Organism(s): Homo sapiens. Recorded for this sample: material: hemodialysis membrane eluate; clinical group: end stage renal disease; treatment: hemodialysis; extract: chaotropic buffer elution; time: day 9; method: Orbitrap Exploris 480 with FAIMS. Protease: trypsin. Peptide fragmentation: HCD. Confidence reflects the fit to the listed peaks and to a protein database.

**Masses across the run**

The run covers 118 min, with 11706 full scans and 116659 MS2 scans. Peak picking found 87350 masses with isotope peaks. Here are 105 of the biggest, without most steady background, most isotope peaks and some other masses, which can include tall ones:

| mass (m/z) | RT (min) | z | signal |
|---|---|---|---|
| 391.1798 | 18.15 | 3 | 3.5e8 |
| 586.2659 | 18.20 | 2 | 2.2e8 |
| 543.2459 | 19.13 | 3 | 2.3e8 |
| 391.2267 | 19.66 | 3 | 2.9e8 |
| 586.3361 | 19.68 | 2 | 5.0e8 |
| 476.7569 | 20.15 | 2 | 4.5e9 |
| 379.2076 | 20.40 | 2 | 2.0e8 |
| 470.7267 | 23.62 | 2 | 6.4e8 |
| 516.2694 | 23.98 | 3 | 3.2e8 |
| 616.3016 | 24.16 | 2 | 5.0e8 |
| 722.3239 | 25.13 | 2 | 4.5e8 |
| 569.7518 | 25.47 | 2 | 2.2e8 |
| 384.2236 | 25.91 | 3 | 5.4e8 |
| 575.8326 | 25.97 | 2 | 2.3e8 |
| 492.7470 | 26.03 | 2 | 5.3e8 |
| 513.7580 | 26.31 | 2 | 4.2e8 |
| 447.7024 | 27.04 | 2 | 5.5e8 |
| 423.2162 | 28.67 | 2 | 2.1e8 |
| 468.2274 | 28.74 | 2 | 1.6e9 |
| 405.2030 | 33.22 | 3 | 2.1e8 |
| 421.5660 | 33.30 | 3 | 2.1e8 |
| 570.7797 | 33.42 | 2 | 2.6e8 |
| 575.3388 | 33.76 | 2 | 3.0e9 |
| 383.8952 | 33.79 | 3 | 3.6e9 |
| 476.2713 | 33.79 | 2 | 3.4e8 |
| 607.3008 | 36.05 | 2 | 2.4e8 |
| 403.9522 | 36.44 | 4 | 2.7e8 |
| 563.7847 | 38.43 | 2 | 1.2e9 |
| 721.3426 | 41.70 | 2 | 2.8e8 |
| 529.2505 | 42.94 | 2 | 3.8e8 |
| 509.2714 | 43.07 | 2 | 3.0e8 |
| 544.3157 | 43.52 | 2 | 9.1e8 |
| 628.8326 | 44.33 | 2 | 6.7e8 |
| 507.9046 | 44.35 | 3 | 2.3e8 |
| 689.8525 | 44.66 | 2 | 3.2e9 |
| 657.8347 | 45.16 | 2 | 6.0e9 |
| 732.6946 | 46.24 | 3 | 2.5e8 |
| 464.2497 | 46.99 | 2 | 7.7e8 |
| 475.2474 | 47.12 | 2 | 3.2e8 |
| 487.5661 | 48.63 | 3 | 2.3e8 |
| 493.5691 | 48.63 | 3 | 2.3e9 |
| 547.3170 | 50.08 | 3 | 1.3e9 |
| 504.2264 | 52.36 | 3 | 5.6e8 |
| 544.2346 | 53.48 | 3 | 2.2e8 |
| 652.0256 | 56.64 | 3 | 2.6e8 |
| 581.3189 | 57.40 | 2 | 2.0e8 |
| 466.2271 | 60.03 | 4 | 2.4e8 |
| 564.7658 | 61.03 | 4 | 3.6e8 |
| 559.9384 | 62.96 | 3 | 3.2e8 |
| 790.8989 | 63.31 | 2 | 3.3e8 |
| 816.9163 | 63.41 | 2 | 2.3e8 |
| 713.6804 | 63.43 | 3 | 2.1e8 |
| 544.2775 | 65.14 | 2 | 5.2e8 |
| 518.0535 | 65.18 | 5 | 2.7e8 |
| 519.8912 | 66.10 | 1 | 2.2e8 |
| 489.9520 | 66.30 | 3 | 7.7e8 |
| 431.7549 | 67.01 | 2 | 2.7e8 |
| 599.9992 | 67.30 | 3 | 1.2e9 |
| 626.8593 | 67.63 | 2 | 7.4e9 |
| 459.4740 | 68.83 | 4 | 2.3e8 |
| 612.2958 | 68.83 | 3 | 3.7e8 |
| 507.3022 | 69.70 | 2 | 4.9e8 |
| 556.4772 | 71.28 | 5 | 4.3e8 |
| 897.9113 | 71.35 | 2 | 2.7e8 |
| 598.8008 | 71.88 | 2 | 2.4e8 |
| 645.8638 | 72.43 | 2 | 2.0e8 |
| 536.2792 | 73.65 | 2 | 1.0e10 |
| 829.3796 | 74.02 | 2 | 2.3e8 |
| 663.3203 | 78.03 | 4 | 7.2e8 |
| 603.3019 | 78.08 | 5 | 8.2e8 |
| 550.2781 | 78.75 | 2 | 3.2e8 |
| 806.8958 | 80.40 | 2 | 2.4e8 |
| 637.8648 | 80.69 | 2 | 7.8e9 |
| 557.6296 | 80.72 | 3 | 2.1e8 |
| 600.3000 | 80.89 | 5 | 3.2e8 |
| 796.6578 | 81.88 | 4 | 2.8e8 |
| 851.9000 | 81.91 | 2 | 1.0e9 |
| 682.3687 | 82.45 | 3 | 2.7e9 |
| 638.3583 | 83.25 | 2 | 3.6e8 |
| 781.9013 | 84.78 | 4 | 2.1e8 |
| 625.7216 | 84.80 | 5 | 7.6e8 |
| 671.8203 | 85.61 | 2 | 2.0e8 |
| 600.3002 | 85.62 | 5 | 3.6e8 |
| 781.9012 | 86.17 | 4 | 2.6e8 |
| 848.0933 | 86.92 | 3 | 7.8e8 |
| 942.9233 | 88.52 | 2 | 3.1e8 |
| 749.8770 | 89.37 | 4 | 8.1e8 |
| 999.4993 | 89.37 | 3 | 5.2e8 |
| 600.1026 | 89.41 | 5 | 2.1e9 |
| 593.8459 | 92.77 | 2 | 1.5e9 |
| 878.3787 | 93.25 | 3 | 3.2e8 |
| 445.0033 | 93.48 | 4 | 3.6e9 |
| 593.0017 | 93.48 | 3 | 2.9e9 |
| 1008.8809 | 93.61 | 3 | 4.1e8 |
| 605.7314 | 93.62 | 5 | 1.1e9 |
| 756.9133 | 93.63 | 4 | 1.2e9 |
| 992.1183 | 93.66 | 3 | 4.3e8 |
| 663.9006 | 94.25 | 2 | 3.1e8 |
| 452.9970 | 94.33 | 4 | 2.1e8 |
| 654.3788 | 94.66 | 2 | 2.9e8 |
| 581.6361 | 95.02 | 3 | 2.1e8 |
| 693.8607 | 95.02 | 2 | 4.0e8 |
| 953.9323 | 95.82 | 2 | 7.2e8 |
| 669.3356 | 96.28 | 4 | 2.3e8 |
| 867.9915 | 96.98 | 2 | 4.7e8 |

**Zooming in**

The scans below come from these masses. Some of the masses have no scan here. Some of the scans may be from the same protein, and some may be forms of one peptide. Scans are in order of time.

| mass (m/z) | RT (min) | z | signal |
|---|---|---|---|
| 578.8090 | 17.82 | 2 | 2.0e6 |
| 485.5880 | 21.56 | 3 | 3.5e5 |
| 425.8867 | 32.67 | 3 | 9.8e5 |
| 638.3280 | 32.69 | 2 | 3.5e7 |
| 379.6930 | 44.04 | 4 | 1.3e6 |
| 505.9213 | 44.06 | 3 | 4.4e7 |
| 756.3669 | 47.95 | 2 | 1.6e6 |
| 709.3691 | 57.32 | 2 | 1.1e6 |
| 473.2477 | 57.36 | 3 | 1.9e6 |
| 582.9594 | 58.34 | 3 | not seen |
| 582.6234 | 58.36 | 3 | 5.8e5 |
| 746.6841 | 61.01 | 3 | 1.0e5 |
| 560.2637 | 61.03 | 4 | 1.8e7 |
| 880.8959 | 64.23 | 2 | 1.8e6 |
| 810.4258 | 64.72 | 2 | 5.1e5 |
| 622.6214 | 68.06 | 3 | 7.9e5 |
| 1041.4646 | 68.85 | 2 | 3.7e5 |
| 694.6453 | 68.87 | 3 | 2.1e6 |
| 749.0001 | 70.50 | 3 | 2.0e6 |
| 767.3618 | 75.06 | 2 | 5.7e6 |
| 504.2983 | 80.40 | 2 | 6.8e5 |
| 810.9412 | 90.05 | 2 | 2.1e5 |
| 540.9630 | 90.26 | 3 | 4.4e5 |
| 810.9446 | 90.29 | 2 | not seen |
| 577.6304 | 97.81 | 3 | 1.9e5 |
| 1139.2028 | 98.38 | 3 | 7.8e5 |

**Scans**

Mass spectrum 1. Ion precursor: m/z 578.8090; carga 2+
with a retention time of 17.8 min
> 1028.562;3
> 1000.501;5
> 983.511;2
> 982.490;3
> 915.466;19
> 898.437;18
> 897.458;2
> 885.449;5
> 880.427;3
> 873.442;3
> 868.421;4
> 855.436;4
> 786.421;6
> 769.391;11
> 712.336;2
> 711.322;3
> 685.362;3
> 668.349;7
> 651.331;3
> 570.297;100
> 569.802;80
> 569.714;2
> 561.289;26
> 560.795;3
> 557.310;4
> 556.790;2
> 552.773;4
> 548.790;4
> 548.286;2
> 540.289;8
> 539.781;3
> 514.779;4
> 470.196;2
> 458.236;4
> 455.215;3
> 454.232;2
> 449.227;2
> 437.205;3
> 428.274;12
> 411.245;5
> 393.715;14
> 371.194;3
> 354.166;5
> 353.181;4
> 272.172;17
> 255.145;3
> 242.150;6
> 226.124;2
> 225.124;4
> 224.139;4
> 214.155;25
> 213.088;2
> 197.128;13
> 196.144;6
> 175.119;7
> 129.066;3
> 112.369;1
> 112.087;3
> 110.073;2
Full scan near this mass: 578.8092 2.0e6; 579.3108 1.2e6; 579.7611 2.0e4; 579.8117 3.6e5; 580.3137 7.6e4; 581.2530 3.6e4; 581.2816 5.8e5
Candidate sequences:
1) QIETQERPR: 99%
Protein: Spectrin beta chain, erythrocytic (SPTB, P11277)
Matched peaks:
immonium R-17	112.087
y1	175.119
a2	214.155
b2-18	224.139
b2-17	225.124
b2	242.150
y2-17	255.145
y2	272.172
b3-18	353.181
b3-17	354.166
b3	371.194
y6^2	393.715
y3-17	411.245
y3	428.274
y7-18^2	449.227
b4-18	454.232
b4-17	455.215
y7^2	458.236
y8^2	514.779
y4-17	540.289
y4	557.310
precursor-18^2	569.802
precursor-17^2	570.297
y5-17	668.349
y6-17	769.391
y6	786.421
b7-17	868.421
b7	885.449
y7-18	897.458
y7-17	898.437
y7	915.466
b8	982.490
y8	1028.562

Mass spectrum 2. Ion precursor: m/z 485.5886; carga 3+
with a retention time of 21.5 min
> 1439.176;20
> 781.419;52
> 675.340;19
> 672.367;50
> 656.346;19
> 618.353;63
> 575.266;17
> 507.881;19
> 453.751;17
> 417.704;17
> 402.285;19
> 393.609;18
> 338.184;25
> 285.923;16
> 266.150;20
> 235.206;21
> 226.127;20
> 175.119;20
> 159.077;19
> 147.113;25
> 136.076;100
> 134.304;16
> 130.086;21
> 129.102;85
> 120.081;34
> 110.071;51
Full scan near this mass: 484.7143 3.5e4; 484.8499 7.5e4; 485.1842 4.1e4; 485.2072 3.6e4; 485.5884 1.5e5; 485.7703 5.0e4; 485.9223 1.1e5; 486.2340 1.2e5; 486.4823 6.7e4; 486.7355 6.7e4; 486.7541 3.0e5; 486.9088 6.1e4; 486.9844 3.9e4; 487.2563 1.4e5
Candidate sequences:
1) KDTETVYSEVRK: 90%
Protein: Platelet endothelial cell adhesion molecule (PECAM1, P16284)
Matched peaks:
y1-18	129.102
y1-17	130.086
immonium Y	136.076
y1	147.113
y3	402.285
b5	575.266
y5	618.353
y6	781.419

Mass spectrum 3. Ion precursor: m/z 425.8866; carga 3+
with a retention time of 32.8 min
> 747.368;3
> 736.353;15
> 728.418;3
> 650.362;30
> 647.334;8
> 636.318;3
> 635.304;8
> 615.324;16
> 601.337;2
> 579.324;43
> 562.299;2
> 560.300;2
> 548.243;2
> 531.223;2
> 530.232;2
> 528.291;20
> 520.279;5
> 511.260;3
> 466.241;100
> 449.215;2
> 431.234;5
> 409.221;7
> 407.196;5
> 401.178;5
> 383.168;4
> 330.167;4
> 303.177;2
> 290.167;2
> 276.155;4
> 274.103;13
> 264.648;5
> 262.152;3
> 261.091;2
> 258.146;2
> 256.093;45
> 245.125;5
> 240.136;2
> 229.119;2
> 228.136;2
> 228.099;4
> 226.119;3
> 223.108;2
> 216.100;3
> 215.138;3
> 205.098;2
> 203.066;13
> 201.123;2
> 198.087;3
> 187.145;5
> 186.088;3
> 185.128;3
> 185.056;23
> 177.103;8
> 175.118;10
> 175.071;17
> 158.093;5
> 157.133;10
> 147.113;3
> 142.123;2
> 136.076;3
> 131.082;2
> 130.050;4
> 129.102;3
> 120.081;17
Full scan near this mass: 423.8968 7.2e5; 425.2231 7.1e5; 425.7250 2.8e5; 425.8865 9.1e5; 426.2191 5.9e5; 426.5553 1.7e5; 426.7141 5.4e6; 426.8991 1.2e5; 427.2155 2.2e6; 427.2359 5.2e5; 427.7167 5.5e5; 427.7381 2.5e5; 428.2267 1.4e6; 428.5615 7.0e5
Candidate sequences:
1) NANTFISPQQR: 99%
Protein: Matrix Gla protein (MGP, P08493)
Matched peaks:
immonium F	120.081
a2	158.093
y1	175.118
b2	186.088
y4^2	264.648
y2	303.177
b4-18	383.168
b4	401.178
y3	431.234
y4-17	511.260
y4	528.291
b5-18	530.232
b5-17	531.223
b5	548.243
y5	615.324
y6	728.418

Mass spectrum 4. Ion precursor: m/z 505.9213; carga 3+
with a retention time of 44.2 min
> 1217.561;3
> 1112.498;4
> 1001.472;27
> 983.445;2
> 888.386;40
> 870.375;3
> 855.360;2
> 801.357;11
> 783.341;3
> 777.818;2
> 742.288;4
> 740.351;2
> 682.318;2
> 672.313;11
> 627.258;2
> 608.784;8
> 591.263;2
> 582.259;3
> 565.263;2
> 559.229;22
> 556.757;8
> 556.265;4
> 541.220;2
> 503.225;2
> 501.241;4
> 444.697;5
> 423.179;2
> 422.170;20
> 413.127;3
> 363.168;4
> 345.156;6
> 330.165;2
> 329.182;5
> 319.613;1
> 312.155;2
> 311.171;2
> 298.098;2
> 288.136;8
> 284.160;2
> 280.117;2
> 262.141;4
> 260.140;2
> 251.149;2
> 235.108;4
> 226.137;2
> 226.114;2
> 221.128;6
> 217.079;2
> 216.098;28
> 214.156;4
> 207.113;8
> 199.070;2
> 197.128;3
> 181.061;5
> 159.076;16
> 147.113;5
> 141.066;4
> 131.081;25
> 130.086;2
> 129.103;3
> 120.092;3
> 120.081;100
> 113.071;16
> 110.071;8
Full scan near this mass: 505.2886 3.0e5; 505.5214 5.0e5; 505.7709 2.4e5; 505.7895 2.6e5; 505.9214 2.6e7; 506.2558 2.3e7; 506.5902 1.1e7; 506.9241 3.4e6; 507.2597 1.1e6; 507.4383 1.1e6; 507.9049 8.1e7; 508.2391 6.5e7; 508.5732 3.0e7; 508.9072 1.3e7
Candidate sequences:
1) PAFAKLSELHC[+57.0215]DK: 90%
Protein: Hemoglobin subunit epsilon (HBE1, P02100) (or a close relative)
Matched peaks:
immonium H	110.071
immonium F	120.081
y1-18	129.103
y1-17	130.086
y1	147.113
internal LH	251.149
y2	262.141
y4^2	280.117
internal HC[+57.0215]	298.098
internal LSE-18	312.155
internal LSE	330.165
y3	422.170
y7^2	444.697
y8^2	501.241
y4-18	541.220
y4	559.229
y5	672.313
y6-18	783.341
y6	801.357
y7-18	870.375
y7	888.386
y8	1001.472

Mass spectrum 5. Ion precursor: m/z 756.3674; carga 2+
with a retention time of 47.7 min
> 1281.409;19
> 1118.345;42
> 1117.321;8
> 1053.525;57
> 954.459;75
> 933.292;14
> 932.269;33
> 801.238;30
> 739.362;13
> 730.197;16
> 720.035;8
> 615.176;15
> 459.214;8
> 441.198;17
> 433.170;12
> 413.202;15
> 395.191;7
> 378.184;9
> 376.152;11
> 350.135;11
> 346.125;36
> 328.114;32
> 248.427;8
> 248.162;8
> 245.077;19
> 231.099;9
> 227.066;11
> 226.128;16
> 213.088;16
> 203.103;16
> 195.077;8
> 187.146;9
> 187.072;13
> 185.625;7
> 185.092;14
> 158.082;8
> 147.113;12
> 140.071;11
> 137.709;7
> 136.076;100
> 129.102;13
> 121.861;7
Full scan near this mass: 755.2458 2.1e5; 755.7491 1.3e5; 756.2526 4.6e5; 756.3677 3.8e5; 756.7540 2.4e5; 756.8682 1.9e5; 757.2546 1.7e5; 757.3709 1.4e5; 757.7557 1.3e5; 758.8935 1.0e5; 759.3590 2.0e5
Candidate sequences:
1) EDTIVSQTQDFTK: 99%
Protein: Platelet endothelial cell adhesion molecule (PECAM1, P16284)
Matched peaks:
y1-18	129.102
y1	147.113
b2-18	227.066
b2	245.077
y2	248.162
b3-18	328.114
b3	346.125
b4-18	441.198
b4	459.214
y6	739.362
y8	954.459
y9	1053.525

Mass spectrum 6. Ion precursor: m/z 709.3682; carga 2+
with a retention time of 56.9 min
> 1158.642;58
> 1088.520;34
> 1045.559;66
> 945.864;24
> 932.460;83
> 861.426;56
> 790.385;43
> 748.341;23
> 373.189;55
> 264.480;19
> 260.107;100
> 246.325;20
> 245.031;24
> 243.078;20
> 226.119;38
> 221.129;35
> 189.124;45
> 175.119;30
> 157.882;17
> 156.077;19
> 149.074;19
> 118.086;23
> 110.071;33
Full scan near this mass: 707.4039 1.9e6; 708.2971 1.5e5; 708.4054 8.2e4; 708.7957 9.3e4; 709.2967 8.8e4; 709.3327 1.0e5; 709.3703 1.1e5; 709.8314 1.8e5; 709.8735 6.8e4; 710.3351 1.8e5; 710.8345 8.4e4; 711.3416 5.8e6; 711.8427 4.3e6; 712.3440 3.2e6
Candidate sequences:
1) MQLLAASYDLHR: 99%
Protein: Spectrin beta chain, erythrocytic (SPTB, P11277)
Matched peaks:
immonium H	110.071
y1	175.119
b2-17	243.078
b2	260.107
b3	373.189
y6	790.385
y7	861.426
y8	932.460
y9	1045.559
y10	1158.642

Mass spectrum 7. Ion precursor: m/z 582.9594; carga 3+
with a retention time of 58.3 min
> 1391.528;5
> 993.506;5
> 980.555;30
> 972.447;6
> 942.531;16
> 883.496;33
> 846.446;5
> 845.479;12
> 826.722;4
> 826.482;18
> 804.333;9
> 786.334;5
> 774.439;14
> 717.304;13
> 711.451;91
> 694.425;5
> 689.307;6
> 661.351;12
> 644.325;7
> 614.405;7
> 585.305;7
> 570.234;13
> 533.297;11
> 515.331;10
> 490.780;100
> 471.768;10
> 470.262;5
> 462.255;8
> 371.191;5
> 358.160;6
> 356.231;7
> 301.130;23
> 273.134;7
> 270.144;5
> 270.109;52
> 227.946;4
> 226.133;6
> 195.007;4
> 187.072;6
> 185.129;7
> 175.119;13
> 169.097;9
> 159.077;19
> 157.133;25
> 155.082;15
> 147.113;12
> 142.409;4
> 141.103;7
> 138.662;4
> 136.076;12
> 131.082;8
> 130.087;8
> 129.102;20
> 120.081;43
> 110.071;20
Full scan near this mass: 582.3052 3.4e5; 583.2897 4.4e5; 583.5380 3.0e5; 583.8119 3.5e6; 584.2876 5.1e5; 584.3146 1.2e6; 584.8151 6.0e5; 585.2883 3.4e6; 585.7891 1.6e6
Candidate sequences:
1) HYPGDFSPALQASLDK isolated at M+1: 99%
Protein: Hemoglobin subunit theta-1 (HBQ1, P09105) (or a close relative)
Matched peaks:
immonium H	110.071
immonium F	120.081
y1-18	129.102
y1-17	130.087
immonium Y	136.076
y1	147.113
internal PGD	270.109
a2	273.134
b2	301.130
y4	462.255
y9^2	471.768
y5	533.297
b5	570.234
y6-17	644.325
y6	661.351
a6	689.307
b6	717.304
y7	774.439
b7-18	786.334
b7	804.333
y8	845.479
y9	942.531

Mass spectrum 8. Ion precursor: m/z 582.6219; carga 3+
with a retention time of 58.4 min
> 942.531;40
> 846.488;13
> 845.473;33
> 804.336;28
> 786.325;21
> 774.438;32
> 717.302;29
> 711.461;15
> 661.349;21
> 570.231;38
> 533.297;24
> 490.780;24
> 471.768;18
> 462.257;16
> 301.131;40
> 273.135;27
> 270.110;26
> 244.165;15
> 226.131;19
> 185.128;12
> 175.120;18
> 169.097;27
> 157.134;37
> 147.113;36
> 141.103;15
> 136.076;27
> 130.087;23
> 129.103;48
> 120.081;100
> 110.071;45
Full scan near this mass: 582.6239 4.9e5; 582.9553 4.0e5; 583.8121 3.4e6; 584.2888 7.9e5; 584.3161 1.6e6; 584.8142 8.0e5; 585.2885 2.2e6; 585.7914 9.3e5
Candidate sequences:
1) HYPGDFSPALQASLDK: 99%
Protein: Hemoglobin subunit theta-1 (HBQ1, P09105) (or a close relative)
Matched peaks:
immonium H	110.071
immonium F	120.081
y1-18	129.103
y1-17	130.087
immonium Y	136.076
internal PA-28	141.103
y1	147.113
internal AL-28	157.134
internal PA	169.097
internal AL	185.128
internal PGD	270.110
a2	273.135
b2	301.131
y4	462.257
y9^2	471.768
y5	533.297
b5	570.231
y6	661.349
b6	717.302
y7	774.438
b7-18	786.325
b7	804.336
y8	845.473
y9	942.531

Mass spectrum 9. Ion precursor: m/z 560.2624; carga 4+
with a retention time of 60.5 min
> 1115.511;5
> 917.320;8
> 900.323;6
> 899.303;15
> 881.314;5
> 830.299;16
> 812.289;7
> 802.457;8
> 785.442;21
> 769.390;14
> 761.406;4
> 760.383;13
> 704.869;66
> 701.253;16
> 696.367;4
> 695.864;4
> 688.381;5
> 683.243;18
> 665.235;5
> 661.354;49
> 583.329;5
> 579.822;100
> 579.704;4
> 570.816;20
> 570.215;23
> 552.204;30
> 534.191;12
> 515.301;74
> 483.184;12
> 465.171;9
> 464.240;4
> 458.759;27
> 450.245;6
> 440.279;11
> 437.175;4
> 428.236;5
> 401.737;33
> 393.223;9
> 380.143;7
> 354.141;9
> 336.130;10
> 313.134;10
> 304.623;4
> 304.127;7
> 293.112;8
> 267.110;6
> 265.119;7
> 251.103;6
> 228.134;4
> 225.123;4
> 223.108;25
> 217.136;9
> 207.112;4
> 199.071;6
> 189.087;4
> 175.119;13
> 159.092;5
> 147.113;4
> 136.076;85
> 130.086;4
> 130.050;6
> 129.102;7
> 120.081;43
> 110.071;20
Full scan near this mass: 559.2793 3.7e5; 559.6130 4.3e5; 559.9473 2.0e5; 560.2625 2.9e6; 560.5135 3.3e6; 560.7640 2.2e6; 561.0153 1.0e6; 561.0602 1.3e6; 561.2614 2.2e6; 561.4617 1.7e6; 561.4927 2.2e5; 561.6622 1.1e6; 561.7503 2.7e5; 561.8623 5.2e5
Candidate sequences:
1) ESHESMESYELNPFINRR: 99%
Protein: Matrix Gla protein (MGP, P08493)
Matched peaks:
immonium H	110.071
immonium F	120.081
immonium Y	136.076
y1	175.119
a2	189.087
b2-18	199.071
internal SY-28	223.108
internal LN	228.134
internal SY	251.103
internal YE-28	265.119
internal HE	267.110
internal YE	293.112
b3-18	336.130
b3	354.141
internal ESY	380.143
y6-17^2	393.223
y6^2	401.737
y3-17	428.236
y7-17^2	450.245
y7^2	458.759
b4-18	465.171
b4	483.184
y8^2	515.301
b5-18	552.204
b5	570.215
y9-18^2	570.816
y9^2	579.822
y10^2	661.354
b6-18	683.243
y11-18^2	695.864
y11-18^2 M+1	696.367
b6	701.253
y11^2	704.869
y12-18^2	760.383
y12^2	769.390
y6-17	785.442
b7-18	812.289
b7	830.299

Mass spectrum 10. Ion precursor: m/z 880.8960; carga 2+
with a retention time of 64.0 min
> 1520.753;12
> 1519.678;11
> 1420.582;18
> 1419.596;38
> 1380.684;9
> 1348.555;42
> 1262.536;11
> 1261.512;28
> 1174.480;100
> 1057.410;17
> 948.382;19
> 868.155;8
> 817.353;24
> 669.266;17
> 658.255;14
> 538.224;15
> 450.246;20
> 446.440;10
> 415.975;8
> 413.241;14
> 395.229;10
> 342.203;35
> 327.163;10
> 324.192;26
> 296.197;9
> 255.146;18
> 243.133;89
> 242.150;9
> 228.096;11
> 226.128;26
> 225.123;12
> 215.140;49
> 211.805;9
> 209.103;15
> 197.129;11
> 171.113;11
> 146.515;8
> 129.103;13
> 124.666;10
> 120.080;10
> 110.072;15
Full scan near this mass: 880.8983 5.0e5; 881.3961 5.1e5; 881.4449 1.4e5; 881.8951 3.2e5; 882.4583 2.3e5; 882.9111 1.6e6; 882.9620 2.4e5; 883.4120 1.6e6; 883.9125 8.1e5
Candidate sequences:
1) ELVASSPEMGQDFDHV: 99%
Protein: Spectrin beta chain, erythrocytic (SPTB, P11277)
Matched peaks:
immonium H	110.072
immonium F	120.080
internal VA	171.113
a2	215.140
b2-18	225.123
b2	243.133
y2	255.146
b3-18	324.192
b3	342.203
b4-18	395.229
b4	413.241
internal PEMGQD	658.255
y7	817.353
y8	948.382
y10	1174.480
y11	1261.512
y12	1348.555
y13	1419.596

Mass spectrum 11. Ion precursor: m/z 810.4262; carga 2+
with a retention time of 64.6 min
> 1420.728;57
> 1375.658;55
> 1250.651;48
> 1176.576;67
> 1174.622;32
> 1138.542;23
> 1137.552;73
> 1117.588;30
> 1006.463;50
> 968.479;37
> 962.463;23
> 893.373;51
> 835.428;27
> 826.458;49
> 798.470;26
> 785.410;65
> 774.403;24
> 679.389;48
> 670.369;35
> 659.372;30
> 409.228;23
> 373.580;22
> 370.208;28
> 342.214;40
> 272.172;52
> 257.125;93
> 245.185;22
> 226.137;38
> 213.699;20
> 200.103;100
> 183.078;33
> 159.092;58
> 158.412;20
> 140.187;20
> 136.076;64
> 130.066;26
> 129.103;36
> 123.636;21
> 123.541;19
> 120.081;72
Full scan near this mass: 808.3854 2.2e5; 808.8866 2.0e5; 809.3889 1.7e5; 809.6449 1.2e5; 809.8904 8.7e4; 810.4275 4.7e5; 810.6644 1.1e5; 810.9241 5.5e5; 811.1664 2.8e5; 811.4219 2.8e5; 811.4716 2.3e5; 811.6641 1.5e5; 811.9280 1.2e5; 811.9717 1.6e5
Candidate sequences:
1) AQGLLSAGHPEGEQII: 90%
Protein: Spectrin beta chain, erythrocytic (SPTB, P11277)
Matched peaks:
b2-17	183.078
b2	200.103
y2	245.185
b3	257.125
a4	342.214
b4	370.208
y7	785.410
y9-17	962.463
y11	1137.552
y12	1250.651
b14	1375.658
y14	1420.728

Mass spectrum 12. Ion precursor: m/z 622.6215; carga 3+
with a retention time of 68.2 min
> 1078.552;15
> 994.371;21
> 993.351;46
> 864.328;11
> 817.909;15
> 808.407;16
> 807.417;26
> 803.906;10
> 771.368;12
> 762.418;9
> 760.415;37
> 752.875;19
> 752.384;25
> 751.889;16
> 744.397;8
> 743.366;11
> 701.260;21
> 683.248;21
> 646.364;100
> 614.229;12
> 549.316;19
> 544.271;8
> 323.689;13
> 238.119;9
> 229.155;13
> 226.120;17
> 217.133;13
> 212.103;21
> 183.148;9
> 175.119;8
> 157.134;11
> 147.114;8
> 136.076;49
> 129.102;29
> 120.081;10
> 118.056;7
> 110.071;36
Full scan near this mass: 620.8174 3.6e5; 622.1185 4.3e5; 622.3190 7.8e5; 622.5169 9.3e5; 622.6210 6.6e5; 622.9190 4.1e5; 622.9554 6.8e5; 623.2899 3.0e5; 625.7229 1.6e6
Candidate sequences:
1) HESMESYELNPFINR: 99%
Protein: Matrix Gla protein (MGP, P08493)
Matched peaks:
immonium H	110.071
immonium F	120.081
immonium Y	136.076
y1	175.119
internal NP	212.103
y5^2	323.689
y4	549.316
b5	614.229
y5	646.364
b6-18	683.248
b6	701.260
y6	760.415
b7	864.328
b8	993.351

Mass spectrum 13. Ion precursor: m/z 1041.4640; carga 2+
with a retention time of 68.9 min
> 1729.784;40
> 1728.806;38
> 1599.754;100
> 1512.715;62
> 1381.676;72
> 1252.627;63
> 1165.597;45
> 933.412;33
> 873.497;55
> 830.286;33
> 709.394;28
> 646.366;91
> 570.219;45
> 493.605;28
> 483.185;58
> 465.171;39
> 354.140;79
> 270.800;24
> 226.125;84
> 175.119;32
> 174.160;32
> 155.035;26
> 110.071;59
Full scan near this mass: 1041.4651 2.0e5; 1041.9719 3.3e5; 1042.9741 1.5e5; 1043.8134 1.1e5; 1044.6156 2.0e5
Compared with scan 9, the neutral mass is about 156.11 Da lighter. The peaks in common include scan 9's b3, b4, b5, b7 and y1.
Candidate sequences:
1) ESHESMESYELNPFINR: 99%
Protein: Matrix Gla protein (MGP, P08493)
Matched peaks:
immonium H	110.071
y1	175.119
b3	354.140
b4-18	465.171
b4	483.185
b5	570.219
y5	646.366
b7	830.286
y7	873.497
y15^2	933.412
y9	1165.597
y10	1252.627
y11	1381.676
y12	1512.715
y13	1599.754
y14	1728.806

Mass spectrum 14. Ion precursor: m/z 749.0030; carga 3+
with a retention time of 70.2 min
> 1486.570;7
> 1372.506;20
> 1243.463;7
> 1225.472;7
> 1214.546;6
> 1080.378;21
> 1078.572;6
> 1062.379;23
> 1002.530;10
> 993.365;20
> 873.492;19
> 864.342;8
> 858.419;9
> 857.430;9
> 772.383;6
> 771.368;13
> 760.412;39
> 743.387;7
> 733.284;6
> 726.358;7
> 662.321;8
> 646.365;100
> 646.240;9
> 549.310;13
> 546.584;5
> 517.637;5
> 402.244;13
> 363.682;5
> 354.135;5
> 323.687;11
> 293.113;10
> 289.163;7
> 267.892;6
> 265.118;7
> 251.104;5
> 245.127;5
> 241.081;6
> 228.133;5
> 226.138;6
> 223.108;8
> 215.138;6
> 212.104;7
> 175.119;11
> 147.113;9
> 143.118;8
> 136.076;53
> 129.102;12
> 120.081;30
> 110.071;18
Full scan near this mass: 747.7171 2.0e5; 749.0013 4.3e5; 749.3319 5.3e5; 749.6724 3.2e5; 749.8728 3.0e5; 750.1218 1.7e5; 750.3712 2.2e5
Relative to scan 13, this peptide measures about 163.07 Da heavier. The peaks in common include scan 13's y1, y5 and y7. Shifted by that mass: scan 13's b5 to 733.284 (b6 here), b7 to 993.365 (b8 here).
Candidate sequences:
1) YESHESMESYELNPFINR: 99%
Protein: Matrix Gla protein (MGP, P08493)
Matched peaks:
immonium H	110.071
immonium F	120.081
immonium Y	136.076
y1	175.119
internal NP	212.104
internal SY-28	223.108
internal LN	228.133
internal PF	245.127
internal SY	251.104
a2	265.118
y2	289.163
b2	293.113
y5^2	323.687
y3	402.244
y4	549.310
b5	646.240
y5	646.365
b6	733.284
y6-17	743.387
y6	760.412
y7	873.492
b8	993.365
y8	1002.530
b9-18	1062.379
b9	1080.378
b10	1243.463
b11	1372.506

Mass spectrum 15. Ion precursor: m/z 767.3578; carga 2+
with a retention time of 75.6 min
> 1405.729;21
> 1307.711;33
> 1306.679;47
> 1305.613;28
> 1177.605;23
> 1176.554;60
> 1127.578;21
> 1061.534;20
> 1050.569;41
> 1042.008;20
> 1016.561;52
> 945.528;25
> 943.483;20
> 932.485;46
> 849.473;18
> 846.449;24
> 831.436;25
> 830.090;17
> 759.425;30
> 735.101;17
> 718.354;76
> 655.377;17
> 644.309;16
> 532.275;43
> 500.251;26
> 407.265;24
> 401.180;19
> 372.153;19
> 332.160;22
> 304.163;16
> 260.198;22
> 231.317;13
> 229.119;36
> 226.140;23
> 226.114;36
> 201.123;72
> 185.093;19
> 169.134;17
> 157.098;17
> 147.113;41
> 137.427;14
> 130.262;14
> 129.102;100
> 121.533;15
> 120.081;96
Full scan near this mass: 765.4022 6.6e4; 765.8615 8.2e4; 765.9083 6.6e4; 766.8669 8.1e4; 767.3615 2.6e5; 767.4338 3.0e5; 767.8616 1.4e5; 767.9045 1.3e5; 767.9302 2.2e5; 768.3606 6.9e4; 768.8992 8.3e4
Candidate sequences:
1) DLEDETLWVEER: 99%
Protein: Spectrin beta chain, erythrocytic (SPTB, P11277)
Matched peaks:
a2	201.123
b2	229.119
y2	304.163
y4	532.275
y5	718.354
y6	831.436
y7	932.485
y8	1061.534
y9	1176.554
y10	1305.613

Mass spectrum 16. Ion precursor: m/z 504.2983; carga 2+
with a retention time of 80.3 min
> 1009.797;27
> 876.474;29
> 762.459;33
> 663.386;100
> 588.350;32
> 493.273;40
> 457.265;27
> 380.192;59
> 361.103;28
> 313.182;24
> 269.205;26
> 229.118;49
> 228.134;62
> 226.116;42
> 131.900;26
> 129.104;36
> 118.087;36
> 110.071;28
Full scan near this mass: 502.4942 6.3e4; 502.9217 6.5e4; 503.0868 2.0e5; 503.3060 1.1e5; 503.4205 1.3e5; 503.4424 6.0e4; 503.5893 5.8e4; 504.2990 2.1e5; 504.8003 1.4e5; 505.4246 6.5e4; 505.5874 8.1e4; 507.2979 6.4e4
Candidate sequences:
1) ELHLLGVQV: 99%
Protein: Spectrin beta chain, erythrocytic (SPTB, P11277)
Matched peaks:
immonium H	110.071
y1	118.087
y2-18	228.134
y2-17	229.118
b3	380.192
b4	493.273
b5-18	588.350
b6	663.386
b7	762.459

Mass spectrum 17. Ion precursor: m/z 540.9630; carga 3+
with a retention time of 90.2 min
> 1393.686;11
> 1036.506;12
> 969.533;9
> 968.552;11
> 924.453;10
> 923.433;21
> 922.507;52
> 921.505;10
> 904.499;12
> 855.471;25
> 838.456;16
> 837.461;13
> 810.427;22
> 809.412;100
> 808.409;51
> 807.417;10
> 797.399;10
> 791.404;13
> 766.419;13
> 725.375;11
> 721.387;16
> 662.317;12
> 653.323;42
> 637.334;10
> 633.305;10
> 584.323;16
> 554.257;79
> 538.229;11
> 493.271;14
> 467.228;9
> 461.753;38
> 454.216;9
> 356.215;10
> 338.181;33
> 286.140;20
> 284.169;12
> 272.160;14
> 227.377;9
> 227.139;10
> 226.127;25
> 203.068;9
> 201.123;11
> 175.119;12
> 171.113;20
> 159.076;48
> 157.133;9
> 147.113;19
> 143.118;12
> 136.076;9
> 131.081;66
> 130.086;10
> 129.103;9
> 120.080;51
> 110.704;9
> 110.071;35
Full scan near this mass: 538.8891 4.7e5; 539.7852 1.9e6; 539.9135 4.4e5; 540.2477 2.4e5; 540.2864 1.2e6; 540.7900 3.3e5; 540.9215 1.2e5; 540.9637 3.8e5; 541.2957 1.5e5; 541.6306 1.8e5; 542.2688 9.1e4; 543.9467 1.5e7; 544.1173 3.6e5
Candidate sequences:
1) FLSHVISALVSEYR: 99%
Protein: Hemoglobin subunit theta-1 (HBQ1, P09105) (or a close relative)
Matched peaks:
immonium H	110.071
immonium F	120.080
immonium Y	136.076
y1	175.119
internal ISA	272.160
y2	338.181
y3	467.228
y4	554.257
b5	584.323
y5	653.323
y6	766.419
y7	837.461
b8	855.471
b9	968.552

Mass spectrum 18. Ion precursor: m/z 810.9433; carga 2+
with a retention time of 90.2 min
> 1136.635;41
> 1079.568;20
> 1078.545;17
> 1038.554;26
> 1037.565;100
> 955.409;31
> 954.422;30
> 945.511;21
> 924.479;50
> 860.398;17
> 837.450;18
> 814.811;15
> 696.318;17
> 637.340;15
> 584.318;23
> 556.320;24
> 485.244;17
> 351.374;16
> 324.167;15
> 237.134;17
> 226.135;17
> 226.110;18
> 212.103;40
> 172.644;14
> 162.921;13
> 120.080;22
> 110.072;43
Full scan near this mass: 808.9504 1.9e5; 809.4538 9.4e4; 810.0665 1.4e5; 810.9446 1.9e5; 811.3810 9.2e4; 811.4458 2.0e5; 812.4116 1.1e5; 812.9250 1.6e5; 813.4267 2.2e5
Candidate sequences:
1) FLSHVISALVSEYR: 90%
Protein: Hemoglobin subunit theta-1 (HBQ1, P09105) (or a close relative)
Matched peaks:
immonium H	110.072
immonium F	120.080
internal HV	237.134
internal SHV	324.167
b4	485.244
b5	584.318
y11^2	637.340
y7	837.450
y8	924.479
y9	1037.565
y10	1136.635

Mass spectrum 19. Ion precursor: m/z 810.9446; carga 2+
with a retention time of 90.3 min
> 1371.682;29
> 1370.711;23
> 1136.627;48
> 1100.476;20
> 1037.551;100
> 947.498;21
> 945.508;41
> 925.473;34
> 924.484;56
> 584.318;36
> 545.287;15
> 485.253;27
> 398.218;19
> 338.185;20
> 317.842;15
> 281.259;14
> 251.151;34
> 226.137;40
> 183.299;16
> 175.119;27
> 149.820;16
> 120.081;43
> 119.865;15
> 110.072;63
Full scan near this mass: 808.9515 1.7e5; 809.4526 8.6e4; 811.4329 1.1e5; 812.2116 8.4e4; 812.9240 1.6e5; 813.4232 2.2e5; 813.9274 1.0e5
The same precursor as scan 18 and at about the same time. Shared peaks include that scan's b4, b5, y8, y9 and y10.
Candidate sequences:
1) FLSHVISALVSEYR: 90%
Protein: Hemoglobin subunit theta-1 (HBQ1, P09105) (or a close relative)
Matched peaks:
immonium H	110.072
immonium F	120.081
y1	175.119
y2	338.185
b4	485.253
b5	584.318
y8	924.484
y9	1037.551
y10	1136.627

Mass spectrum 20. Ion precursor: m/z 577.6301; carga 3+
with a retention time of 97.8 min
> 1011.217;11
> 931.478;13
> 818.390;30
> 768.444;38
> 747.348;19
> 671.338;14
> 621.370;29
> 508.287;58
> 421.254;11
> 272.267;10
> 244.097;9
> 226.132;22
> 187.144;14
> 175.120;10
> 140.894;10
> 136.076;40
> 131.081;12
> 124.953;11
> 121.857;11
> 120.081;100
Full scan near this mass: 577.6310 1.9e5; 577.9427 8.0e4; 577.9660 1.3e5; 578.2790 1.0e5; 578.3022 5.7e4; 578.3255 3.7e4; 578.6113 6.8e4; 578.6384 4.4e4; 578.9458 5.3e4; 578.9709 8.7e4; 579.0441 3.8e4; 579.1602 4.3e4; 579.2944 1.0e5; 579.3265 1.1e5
Candidate sequences:
1) TLQQAEYEFLSFVR: 90%
Protein: Oligoribonuclease, mitochondrial (REXO2, Q9Y3B8)
Matched peaks:
immonium F	120.081
immonium Y	136.076
y1	175.120
a2	187.144
y3	421.254
y4	508.287
y5	621.370
b6	671.338
y6	768.444

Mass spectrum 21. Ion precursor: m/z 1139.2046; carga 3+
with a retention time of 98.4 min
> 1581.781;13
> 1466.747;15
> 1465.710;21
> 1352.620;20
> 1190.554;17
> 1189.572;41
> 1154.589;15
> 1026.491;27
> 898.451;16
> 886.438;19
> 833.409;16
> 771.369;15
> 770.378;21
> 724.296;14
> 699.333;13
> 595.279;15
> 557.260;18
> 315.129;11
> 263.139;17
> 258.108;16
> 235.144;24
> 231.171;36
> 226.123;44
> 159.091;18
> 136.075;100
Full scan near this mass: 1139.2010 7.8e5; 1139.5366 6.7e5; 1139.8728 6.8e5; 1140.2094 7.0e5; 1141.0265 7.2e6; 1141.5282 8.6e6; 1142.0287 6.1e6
Candidate sequences:
1) LRDANEAQQYYLDADEAEAWIGEQELYVI: 90%
Protein: Spectrin beta chain, erythrocytic (SPTB, P11277)
Matched peaks:
immonium Y	136.075
immonium W	159.091
y2	231.171
internal YV-28	235.144
internal EQ	258.108
internal YV	263.139
internal ANE	315.129
b10^2	595.279
b6	699.333
b7	770.378
b8	898.451
b9	1026.491
b10	1189.572
b11	1352.620
b12	1465.710

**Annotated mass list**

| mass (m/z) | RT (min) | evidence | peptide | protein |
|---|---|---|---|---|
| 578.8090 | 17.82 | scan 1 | QIETQERPR | SPTB |
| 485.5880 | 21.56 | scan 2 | KDTETVYSEVRK | PECAM1 |
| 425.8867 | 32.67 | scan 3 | NANTFISPQQR | MGP |
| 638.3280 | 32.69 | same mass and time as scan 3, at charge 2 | NANTFISPQQR | MGP |
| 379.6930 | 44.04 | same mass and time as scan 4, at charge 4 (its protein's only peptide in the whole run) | PAFAKLSELHC[+57.0215]DK | HBE1 (or a close relative) (rests on one peptide) |
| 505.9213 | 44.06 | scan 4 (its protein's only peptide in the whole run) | PAFAKLSELHC[+57.0215]DK | HBE1 (or a close relative) (rests on one peptide) |
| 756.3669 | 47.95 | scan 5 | EDTIVSQTQDFTK | PECAM1 |
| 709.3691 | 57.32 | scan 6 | MQLLAASYDLHR | SPTB |
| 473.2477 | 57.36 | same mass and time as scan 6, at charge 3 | MQLLAASYDLHR | SPTB |
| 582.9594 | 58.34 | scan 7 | HYPGDFSPALQASLDK isolated at M+1 | HBQ1 (or a close relative) |
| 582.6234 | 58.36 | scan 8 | HYPGDFSPALQASLDK | HBQ1 (or a close relative) |
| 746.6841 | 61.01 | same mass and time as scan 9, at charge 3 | ESHESMESYELNPFINRR | MGP |
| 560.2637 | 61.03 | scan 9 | ESHESMESYELNPFINRR | MGP |
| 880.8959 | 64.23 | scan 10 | ELVASSPEMGQDFDHV | SPTB |
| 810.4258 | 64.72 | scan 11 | AQGLLSAGHPEGEQII | SPTB |
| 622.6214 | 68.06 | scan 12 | HESMESYELNPFINR | MGP |
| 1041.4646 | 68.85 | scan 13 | ESHESMESYELNPFINR | MGP |
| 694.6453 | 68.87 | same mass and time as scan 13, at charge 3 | ESHESMESYELNPFINR | MGP |
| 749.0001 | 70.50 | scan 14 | YESHESMESYELNPFINR | MGP |
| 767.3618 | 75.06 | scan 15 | DLEDETLWVEER | SPTB |
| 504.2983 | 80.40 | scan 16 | ELHLLGVQV | SPTB |
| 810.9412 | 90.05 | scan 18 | FLSHVISALVSEYR | HBQ1 (or a close relative) |
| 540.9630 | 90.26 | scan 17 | FLSHVISALVSEYR | HBQ1 (or a close relative) |
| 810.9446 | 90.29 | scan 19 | FLSHVISALVSEYR | HBQ1 (or a close relative) |
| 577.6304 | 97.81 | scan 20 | TLQQAEYEFLSFVR | REXO2 |
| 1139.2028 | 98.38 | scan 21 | LRDANEAQQYYLDADEAEAWIGEQELYVI | SPTB |

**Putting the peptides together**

- Scans 1, 6, 10, 11, 15, 16 and 21: 7 peptides of Spectrin beta chain, erythrocytic (SPTB, P11277). These scans cover residues 1486-1497, 1580-1608, 1647-1662, 1710-1725, 1790-1801, 1844-1852 and 1925-1933 of its 2137 residues.
- Scans 2 and 5: 2 peptides of Platelet endothelial cell adhesion molecule (PECAM1, P16284). These scans cover residues 362-374 and 707-718 of its 738 residues.
- Scans 3, 9, 12, 13 and 14: 5 peptides of Matrix Gla protein (MGP, P08493). These scans cover residues 20-49 of its 103 residues.
- Scans 7, 8, 17, 18 and 19: 2 peptides of Hemoglobin subunit theta-1 (HBQ1, P09105). These scans cover residues 113-142 of its 142 residues.